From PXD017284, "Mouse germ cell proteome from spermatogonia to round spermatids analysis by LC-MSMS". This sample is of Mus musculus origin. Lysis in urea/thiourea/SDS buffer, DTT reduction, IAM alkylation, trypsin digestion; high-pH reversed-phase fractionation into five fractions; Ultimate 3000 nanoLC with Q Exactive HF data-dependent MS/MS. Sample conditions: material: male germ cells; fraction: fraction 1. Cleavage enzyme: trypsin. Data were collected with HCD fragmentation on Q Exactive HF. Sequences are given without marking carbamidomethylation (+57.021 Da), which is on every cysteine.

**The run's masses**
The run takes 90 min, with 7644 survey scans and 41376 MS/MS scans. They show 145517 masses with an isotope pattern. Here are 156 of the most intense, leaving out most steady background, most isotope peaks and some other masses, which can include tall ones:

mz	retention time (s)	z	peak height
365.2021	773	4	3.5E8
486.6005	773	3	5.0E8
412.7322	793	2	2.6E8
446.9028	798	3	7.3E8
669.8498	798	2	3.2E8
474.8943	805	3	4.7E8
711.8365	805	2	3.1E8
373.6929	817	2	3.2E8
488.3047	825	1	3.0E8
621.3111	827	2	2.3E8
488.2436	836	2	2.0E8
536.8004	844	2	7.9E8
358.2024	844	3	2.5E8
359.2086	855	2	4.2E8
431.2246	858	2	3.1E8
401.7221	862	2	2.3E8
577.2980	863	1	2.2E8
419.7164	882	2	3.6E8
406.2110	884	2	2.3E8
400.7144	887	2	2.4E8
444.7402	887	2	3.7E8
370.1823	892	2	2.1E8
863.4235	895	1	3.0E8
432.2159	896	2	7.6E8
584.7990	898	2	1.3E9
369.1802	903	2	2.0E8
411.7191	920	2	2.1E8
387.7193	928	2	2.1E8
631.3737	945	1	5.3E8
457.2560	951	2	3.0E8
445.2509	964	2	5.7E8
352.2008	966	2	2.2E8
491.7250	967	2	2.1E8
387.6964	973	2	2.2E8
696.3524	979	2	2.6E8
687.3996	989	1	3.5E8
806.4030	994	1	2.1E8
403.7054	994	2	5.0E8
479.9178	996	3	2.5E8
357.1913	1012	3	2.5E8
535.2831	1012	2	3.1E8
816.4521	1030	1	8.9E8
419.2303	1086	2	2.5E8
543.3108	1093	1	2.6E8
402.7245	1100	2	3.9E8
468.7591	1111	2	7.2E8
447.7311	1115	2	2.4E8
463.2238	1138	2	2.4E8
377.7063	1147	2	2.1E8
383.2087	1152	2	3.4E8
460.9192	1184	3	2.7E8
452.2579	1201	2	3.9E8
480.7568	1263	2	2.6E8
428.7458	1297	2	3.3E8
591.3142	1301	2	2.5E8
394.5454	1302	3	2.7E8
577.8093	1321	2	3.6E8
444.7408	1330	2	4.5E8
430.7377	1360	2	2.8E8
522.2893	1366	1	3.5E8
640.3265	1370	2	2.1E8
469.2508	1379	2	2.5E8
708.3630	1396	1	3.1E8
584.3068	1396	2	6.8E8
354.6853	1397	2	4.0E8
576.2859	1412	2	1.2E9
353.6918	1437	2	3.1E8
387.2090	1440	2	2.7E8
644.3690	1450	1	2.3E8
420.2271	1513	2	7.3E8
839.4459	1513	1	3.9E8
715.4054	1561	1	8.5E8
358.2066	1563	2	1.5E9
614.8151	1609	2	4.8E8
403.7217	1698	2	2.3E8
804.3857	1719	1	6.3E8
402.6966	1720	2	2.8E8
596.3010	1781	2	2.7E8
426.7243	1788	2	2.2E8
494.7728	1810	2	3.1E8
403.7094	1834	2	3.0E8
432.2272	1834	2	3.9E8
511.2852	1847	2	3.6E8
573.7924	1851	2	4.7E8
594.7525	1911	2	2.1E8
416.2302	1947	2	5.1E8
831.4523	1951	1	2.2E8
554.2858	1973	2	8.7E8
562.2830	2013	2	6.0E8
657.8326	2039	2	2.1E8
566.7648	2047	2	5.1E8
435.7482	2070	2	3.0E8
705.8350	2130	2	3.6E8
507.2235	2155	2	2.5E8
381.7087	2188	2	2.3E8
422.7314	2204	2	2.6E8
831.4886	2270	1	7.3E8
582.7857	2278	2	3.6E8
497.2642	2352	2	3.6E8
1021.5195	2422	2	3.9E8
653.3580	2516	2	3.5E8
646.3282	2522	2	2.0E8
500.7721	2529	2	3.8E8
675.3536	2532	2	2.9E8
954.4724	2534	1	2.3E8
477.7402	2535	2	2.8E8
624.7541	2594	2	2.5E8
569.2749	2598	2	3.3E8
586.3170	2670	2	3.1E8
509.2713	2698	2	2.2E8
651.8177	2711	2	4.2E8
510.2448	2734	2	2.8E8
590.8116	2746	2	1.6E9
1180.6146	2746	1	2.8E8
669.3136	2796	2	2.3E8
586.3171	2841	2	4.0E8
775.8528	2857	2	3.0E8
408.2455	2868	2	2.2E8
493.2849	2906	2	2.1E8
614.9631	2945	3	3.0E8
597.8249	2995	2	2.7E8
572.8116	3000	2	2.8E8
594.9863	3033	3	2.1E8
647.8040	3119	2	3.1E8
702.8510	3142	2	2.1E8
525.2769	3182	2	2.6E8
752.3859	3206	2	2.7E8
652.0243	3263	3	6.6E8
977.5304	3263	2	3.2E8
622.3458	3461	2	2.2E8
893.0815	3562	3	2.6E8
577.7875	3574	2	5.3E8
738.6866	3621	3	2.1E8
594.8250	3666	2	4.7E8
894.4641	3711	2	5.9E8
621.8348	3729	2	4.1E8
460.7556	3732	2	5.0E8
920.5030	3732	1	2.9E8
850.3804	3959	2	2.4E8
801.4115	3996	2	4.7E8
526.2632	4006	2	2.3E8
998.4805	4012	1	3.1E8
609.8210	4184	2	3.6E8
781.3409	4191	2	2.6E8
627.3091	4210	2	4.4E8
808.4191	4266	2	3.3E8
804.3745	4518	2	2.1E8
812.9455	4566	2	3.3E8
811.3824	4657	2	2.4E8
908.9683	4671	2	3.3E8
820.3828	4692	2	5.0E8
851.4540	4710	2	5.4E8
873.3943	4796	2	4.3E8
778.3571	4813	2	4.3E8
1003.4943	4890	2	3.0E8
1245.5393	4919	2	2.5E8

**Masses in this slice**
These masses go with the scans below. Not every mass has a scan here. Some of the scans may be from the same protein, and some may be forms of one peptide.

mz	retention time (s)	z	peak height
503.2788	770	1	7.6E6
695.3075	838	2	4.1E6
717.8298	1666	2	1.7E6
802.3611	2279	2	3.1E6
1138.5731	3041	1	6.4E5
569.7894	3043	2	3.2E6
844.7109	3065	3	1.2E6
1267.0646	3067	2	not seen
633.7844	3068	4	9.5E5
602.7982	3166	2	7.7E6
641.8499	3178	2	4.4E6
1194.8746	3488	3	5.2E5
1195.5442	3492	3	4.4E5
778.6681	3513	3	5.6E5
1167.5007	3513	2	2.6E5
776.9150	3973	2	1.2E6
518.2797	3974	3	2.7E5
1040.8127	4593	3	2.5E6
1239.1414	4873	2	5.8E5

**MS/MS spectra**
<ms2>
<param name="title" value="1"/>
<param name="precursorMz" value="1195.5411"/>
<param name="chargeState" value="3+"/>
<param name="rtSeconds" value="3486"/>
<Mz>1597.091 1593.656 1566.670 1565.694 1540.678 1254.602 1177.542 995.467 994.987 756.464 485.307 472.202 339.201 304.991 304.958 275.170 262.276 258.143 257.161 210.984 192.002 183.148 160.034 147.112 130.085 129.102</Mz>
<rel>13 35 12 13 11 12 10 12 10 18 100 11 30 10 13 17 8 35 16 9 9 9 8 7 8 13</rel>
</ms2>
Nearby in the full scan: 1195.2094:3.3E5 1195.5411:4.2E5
Labelled peaks: y(1) +K at 147.112, y(2) +Q at 275.170, y(4) +PL at 485.307, y(7) +GTL at 756.464, y(18)^2+ at 994.987, b(4) at 472.202, b(14) at 1593.656, y(1)-H2O at 129.102, y(1)-NH3 at 130.085, y(2)-H2O at 257.161, y(2)-NH3 at 258.143, internal-PLQ at 339.201
Match: LENDLFGPHDCSHAPPDNYQNTSTDGTLPLQK with an M+3 precursor
Match confidence: about even, 45%
Alternatives: LENDLFGPHDCSHAPPDN(+0.98)YQNTSTDGTLPLQK with an M+2 precursor (less likely, 5%); LENDLFGPHDCSHAPPDNYQN(+0.98)TSTDGTLPLQK with an M+2 precursor (less likely, 5%)
Protein: Exosome complex component 10 (Exosc10, P56960), if the peptide is right

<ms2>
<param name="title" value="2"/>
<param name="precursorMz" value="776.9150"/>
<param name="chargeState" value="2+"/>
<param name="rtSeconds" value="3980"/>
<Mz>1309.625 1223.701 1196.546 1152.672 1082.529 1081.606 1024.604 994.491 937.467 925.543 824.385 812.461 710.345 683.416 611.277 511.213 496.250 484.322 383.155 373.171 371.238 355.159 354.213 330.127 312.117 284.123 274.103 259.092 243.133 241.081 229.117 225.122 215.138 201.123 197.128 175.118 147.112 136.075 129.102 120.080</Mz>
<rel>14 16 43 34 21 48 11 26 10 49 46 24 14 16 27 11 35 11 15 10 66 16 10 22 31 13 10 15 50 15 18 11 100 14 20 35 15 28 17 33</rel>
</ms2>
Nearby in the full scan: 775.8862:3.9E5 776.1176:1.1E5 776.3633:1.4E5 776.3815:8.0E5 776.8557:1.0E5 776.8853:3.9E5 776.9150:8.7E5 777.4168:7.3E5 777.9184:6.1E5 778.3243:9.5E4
Labelled peaks: y(1) +R at 175.118, y(3) +PV at 371.238, y(4) +I at 484.322, y(6) +QA at 683.416, y(7) +E at 812.461, y(8) +L at 925.543, y(9) +V at 1024.604, y(11) +AG at 1152.672, y(12) +A at 1223.701, b(2) +EE at 259.092, b(3) +A at 330.127, y(3)-NH3 at 354.213, b(2)-H2O at 241.081, b(3)-H2O at 312.117, b(4)-H2O at 383.155, b(6)-H2O at 511.213
Match: EEAAAGVLEQAIPVR
Match confidence: almost certain, 99%
Alternatives: none found
Protein: Exosome complex component 10 (Exosc10, P56960)
Probable second peptide in the scan: ELLDSGINVDSSFR [z=2] - b(2) at 243.133, y(4) at 496.250, y(5) at 611.277, y(6) at 710.345, y(7) at 824.385, y(8) at 937.467, y(9) at 994.491, y(11) at 1196.546, y(12) at 1309.625

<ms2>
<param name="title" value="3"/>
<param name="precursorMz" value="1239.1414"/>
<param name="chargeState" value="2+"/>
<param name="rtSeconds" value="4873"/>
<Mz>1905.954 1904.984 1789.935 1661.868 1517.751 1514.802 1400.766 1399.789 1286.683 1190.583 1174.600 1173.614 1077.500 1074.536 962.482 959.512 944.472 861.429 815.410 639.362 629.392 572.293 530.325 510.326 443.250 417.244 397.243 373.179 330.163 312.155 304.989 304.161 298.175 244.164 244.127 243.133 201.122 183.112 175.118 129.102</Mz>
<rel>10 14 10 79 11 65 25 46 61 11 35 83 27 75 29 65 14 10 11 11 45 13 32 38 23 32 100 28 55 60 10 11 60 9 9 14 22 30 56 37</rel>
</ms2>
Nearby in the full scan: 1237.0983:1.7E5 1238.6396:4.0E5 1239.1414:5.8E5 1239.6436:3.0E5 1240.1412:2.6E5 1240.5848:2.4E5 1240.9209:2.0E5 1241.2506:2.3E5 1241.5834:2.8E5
Labelled peaks: y(1) +R at 175.118, y(2) +E at 304.161, y(3) +L at 417.244, y(4) +I at 530.325, y(5) +V at 629.392, y(8) +TND at 959.512, y(9) +D at 1074.536, y(10) +V at 1173.614, y(11) +L at 1286.683, y(12) +L at 1399.789, y(13) +D at 1514.802, y(14) +F at 1661.868, y(15) +K at 1789.935, y(16) +D at 1904.984, b(2) +VT at 201.122, b(3) +E at 330.163, b(4) +L at 443.250, b(5) +E at 572.293, b(7) +DK at 815.410, b(8) +F at 962.482, b(9) +D at 1077.500, b(10) +L at 1190.583, b(13) +LVD at 1517.751, b(2)-H2O at 183.112, b(3)-H2O at 312.155, b(8)-H2O at 944.472, internal-EL at 243.133, internal-DK at 244.127
Match: VTELEDKFDLLVDTNDVILER with an M+1 precursor
Match confidence: almost certain, 99%
Alternatives: none found
Protein: Exosome complex component 10 (Exosc10, P56960)

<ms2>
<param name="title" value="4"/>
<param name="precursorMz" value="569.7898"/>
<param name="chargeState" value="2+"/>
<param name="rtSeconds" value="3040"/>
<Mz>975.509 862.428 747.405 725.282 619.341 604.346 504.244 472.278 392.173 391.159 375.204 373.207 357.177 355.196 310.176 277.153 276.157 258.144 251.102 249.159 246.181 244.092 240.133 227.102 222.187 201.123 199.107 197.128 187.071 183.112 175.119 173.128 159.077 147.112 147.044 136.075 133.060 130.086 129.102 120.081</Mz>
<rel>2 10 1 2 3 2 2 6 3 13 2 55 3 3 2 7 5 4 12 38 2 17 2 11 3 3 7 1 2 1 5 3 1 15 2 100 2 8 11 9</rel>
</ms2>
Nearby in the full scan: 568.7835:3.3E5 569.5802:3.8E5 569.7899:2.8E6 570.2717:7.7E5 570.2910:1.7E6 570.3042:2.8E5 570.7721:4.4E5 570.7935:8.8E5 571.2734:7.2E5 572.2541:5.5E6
Labelled peaks: y(1) +K at 147.112, y(2) +E at 276.157, y(3) +P at 373.207, y(4) +V at 472.278, y(5) +F at 619.341, y(5)^2+ at 310.176, y(6) +Q at 747.405, y(7) +D at 862.428, y(8) +L at 975.509, b(2) +YL at 277.153, y(1)-H2O at 129.102, y(1)-NH3 at 130.086, y(2)-H2O at 258.144, y(3)-H2O at 355.196, a(2) at 249.159, internal-VP at 197.128, internal-PE-CO at 199.107, internal-PE at 227.102, internal-DQ at 244.092, internal-LDQ at 357.177, internal-QFV at 375.204, internal-DQF at 391.159, internal-LDQF at 504.244, imm F at 120.081, imm Y at 136.075
Match: YLDQFVPEK
Match confidence: almost certain, 99%
Alternatives: none found
Protein: Poly(ADP-ribose) glycohydrolase (Parg, O88622)

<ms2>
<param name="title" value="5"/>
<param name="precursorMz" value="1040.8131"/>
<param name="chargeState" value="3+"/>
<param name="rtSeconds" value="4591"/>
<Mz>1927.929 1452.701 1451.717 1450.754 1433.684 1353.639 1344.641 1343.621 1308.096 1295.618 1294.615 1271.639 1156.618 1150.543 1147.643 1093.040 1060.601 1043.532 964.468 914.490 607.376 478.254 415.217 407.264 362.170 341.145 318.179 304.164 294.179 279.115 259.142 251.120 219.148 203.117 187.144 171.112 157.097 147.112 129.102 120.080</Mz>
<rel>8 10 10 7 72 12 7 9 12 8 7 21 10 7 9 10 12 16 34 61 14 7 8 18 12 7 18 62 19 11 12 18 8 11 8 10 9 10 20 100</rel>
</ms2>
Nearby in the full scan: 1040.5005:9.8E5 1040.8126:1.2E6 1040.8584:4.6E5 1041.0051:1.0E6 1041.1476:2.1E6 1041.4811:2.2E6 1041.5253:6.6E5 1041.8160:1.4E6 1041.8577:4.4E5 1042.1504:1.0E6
Labelled peaks: y(1) +K at 147.112, y(2) +F at 294.179, y(3) +L at 407.264, y(5) +TV at 607.376, y(9) at 1060.601, y(10) +S at 1147.643, y(13) +SSE at 1450.754, y(17) at 1927.929, y(17)^2+ at 964.468, y(20)^2+ +GSL at 1093.040, y(21)^2+ +D at 1150.543, y(24)^2+ +GEE at 1308.096, y(25)^2+ +A at 1343.621, b(2) +GV at 157.097, b(3) +F at 304.164, a(2) at 129.102, internal-FM-CO at 251.120, internal-FM at 279.115, internal-PQD at 341.145, imm F at 120.080
Match: GVFMAGEEDGSLPQDHSSESPQLDTVLFK
Match confidence: almost certain, 99%
Alternatives: none found
Protein: Ankyrin repeat and KH domain containing 1 (Ankhd1, E9PUR0)

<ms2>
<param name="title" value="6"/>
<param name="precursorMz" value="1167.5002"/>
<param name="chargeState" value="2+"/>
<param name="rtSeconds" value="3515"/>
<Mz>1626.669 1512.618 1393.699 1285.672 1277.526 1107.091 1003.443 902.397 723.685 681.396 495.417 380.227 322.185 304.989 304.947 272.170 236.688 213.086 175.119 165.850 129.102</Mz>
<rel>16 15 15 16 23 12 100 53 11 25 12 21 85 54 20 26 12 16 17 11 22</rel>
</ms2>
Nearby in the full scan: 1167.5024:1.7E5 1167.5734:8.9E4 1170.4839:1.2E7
Labelled peaks: y(1) +R at 175.119, y(2) +F at 322.185, y(7) at 902.397, y(10) +PYD at 1277.526, y(13) +DFS at 1626.669, y(17)^2+ at 1003.443, b(2) +DP at 213.086, internal-PPGK at 380.227
Match: DPDPPGKDFSPYDYSQSDFR with an M+1 precursor
Match confidence: highly likely, 90%
Alternatives: none found
Protein: Exosome complex component 10 (Exosc10, P56960)

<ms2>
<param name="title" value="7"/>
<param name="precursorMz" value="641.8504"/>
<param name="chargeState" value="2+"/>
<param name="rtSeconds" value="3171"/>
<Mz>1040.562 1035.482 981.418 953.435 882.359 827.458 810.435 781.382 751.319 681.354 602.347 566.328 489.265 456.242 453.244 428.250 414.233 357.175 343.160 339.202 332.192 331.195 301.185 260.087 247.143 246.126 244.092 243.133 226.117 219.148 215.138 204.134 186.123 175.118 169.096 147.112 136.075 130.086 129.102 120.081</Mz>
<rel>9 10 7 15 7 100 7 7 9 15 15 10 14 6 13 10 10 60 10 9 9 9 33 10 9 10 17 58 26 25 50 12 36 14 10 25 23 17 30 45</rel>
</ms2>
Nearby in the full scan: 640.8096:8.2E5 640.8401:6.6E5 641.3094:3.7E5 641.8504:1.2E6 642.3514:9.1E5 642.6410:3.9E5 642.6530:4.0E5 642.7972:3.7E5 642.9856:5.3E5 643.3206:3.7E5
Labelled peaks: y(1) +K at 147.112, y(4) +NLD at 489.265, y(5) +L at 602.347, y(7) +PQ at 827.458, y(7)^2+ at 414.233, y(9) +NV at 1040.562, b(2) +LE at 243.133, b(3) +N at 357.175, b(4) +V at 456.242, b(6) +PQ at 681.354, y(1)-H2O at 129.102, y(1)-NH3 at 130.086, y(7)-NH3 at 810.435, a(2) at 215.138, a(4) at 428.250, internal-PQ at 226.117, internal-EN at 244.092, internal-PQL at 339.202, internal-ENV at 343.160, internal-PQLN at 453.244, internal-PQLNL at 566.328
Match: LENVPQLNLDK
Match confidence: almost certain, 99%
Alternatives: none found
Protein: Poly(ADP-ribose) glycohydrolase (Parg, O88622)

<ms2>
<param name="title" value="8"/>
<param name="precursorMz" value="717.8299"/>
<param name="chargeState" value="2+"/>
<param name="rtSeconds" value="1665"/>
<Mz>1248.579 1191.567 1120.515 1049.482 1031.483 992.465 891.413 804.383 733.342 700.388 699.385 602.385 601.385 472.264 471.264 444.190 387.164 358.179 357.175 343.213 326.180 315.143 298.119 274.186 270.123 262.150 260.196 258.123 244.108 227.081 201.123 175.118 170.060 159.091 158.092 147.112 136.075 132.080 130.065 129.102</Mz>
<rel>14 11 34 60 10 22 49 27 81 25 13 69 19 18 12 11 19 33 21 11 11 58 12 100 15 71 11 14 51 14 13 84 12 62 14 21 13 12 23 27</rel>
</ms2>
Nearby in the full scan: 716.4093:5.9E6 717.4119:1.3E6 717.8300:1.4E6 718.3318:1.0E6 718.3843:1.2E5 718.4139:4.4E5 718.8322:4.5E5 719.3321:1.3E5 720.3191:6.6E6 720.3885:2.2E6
Labelled peaks: y(1) +R at 175.118, y(2) +S at 262.150, y(7) at 733.342, y(8) +A at 804.383, y(9) +S at 891.413, y(10) +T at 992.465, y(11) +G at 1049.482, y(12) +A at 1120.515, y(13) +A at 1191.567, y(14) +G at 1248.579, b(2) +WG at 244.108, b(3) +A at 315.143, y(1)-NH3 at 158.092, y(11)-H2O at 1031.483, internal-TSAP at 357.175, imm W at 159.091
Match: WGAAGTSAPTASDSR
Match confidence: almost certain, 99%
Alternatives: none found
Protein: Poly(ADP-ribose) glycohydrolase (Parg, O88622)

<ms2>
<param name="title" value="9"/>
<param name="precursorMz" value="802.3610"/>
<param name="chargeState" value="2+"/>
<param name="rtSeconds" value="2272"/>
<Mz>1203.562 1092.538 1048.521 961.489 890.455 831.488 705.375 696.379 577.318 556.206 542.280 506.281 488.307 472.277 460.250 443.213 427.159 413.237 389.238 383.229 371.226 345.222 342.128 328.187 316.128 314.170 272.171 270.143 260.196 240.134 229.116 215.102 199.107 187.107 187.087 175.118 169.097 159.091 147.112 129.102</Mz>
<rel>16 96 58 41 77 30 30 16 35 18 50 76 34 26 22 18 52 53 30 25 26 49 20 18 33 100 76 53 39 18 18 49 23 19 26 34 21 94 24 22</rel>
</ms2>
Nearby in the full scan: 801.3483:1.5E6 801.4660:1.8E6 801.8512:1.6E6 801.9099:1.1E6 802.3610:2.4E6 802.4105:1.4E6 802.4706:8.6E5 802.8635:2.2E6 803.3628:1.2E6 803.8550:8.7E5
Labelled peaks: y(1) +R at 175.118, y(2) +P at 272.171, y(4) +PH at 506.281, y(5) +A at 577.318, y(6) +Q at 705.375, y(8) +GQ at 890.455, y(9) +A at 961.489, y(10) +S at 1048.521, b(3) +(-17.03)-QEW at 427.159, b(4) +E at 556.206, imm W at 159.091
Match: (-17.03)-QEWESAGQQAPHPR
Match confidence: almost certain, 99%
Alternatives: none found
Protein: Drebrin-like protein (Dbnl, Q62418)

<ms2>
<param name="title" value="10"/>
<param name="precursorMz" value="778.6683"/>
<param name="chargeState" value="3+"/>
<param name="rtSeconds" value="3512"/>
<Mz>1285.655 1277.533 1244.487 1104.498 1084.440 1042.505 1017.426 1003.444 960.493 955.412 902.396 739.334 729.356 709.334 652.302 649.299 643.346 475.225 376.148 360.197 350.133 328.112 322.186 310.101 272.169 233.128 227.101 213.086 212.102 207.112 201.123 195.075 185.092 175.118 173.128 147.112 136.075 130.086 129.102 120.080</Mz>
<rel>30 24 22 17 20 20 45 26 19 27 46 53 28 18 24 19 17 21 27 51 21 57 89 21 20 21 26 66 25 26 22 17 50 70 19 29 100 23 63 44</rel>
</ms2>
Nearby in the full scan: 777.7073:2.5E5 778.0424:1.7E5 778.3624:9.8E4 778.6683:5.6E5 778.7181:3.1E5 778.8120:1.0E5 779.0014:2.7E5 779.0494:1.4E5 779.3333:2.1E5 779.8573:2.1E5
Labelled peaks: y(1) +R at 175.118, y(2) +F at 322.186, y(5) +QSD at 652.302, y(6) +S at 739.334, y(7) +Y at 902.396, y(8) +D at 1017.426, y(10) +PY at 1277.533, y(17)^2+ at 1003.444, b(2) +DP at 213.086, b(3) +D at 328.112, b(2)-H2O at 195.075, b(3)-H2O at 310.101, a(2) at 185.092, internal-DFS at 350.133, internal-PYD at 376.148, imm F at 120.080, imm Y at 136.075
Match: DPDPPGKDFSPYDYSQSDFR with an M+1 precursor
Match confidence: highly likely, 90%
Alternatives: none found
Protein: Exosome complex component 10 (Exosc10, P56960)

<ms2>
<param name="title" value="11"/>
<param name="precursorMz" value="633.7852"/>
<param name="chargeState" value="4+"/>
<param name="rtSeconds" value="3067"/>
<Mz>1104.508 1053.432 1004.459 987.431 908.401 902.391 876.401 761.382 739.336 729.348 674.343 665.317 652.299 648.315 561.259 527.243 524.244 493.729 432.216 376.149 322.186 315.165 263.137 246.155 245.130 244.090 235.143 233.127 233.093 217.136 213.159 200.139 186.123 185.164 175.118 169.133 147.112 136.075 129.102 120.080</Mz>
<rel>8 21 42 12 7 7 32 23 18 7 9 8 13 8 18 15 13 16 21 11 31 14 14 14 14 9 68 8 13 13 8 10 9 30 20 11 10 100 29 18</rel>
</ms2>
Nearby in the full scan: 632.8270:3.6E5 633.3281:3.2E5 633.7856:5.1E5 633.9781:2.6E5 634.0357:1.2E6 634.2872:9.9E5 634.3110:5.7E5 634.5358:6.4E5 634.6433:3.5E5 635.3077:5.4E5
Labelled peaks: y(1) +R at 175.118, y(2) +F at 322.186, y(4) +SD at 524.244, y(5) +Q at 652.299, y(6) +S at 739.336, y(7) +Y at 902.391, b(2) +AK at 200.139, b(3) +D at 315.165, b(5) +PD at 527.243, b(10)-NH3 at 1004.459, internal-PYD at 376.149, imm F at 120.080, imm Y at 136.075
Match: AKDPDPPGKDFSPYDYSQSDFR
Match confidence: highly likely, 90%
Alternatives: none found
Protein: Exosome complex component 10 (Exosc10, P56960)

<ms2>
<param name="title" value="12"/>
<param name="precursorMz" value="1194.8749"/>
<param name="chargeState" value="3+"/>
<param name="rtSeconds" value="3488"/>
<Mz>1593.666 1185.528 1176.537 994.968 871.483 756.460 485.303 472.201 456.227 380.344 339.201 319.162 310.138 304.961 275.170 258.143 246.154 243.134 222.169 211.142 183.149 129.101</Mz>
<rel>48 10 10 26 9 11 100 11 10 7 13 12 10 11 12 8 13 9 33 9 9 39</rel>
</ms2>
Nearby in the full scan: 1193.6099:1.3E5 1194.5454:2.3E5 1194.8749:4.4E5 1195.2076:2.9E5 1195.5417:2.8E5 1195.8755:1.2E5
Labelled peaks: y(2) +QK at 275.170, y(4) +PL at 485.303, y(7) +GTL at 756.460, y(8) +D at 871.483, y(18)^2+ at 994.968, b(2) +LE at 243.134, b(4) +ND at 472.201, b(14) at 1593.666, y(1)-H2O at 129.101, y(2)-NH3 at 258.143, internal-LP-CO at 183.149, internal-LP at 211.142, internal-PPD at 310.138, internal-PLQ at 339.201
Match: LENDLFGPHDCSHAPPDNYQNTSTDGTLPLQK with an M+1 precursor
Match confidence: about even, 60%
Alternatives: none found
Protein: Exosome complex component 10 (Exosc10, P56960), if the peptide is right

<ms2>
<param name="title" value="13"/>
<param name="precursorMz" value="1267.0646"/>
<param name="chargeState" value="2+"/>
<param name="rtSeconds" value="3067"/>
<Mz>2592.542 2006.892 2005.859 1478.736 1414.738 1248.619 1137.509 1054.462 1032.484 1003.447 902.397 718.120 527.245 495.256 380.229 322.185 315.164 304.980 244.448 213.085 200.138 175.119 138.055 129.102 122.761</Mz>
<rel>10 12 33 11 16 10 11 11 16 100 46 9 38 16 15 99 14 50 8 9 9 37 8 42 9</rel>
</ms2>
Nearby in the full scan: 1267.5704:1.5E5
Labelled peaks: y(1) +R at 175.119, y(2) +F at 322.185, y(7) at 902.397, y(17) at 2005.859, y(17)^2+ at 1003.447, b(2) +AK at 200.138, b(3) +D at 315.164, b(5) +PD at 527.245, internal-DP at 213.085, internal-PPGK at 380.229, internal-PPGKD at 495.256
Match: AKDPDPPGKDFSPYDYSQSDFR with an M+1 precursor
Match confidence: highly likely, 90%
Alternatives: none found
Protein: Exosome complex component 10 (Exosc10, P56960)

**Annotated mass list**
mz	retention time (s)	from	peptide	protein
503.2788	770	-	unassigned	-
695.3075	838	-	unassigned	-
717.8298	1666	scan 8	WGAAGTSAPTASDSR	Parg
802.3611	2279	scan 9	(-17.03)-QEWESAGQQAPHPR	Dbnl
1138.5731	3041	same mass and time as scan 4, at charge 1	YLDQFVPEK	Parg
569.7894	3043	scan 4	YLDQFVPEK	Parg
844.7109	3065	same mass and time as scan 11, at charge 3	AKDPDPPGKDFSPYDYSQSDFR	Exosc10
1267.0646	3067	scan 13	AKDPDPPGKDFSPYDYSQSDFR with an M+1 precursor	Exosc10
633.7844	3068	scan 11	AKDPDPPGKDFSPYDYSQSDFR	Exosc10
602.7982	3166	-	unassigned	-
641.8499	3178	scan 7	LENVPQLNLDK	Parg
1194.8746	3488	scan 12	LENDLFGPHDCSHAPPDNYQNTSTDGTLPLQK with an M+1 precursor (uncertain)	Exosc10, if the peptide is right
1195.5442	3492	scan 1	LENDLFGPHDCSHAPPDNYQNTSTDGTLPLQK with an M+3 precursor (only a guess)	Exosc10, if the peptide is right
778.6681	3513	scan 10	DPDPPGKDFSPYDYSQSDFR with an M+1 precursor	Exosc10
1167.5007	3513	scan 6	DPDPPGKDFSPYDYSQSDFR with an M+1 precursor	Exosc10
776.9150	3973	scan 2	EEAAAGVLEQAIPVR	Exosc10
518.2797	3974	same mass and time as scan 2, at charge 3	EEAAAGVLEQAIPVR	Exosc10
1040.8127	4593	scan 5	GVFMAGEEDGSLPQDHSSESPQLDTVLFK	Ankhd1
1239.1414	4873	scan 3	VTELEDKFDLLVDTNDVILER with an M+1 precursor	Exosc10

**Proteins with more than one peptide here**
- Scans 2, 3, 6, 10, 11 and 13: 4 peptides of Exosome complex component 10 (Exosc10, P56960). These scans cover residues 103-123, 756-770 and 807-828 of its 887 residues. Scans 1 and 12 may belong here too.
- Scans 4, 7 and 8: 3 peptides of Poly(ADP-ribose) glycohydrolase (Parg, O88622). These scans cover residues 16-30, 124-134 and 825-833 of its 969 residues.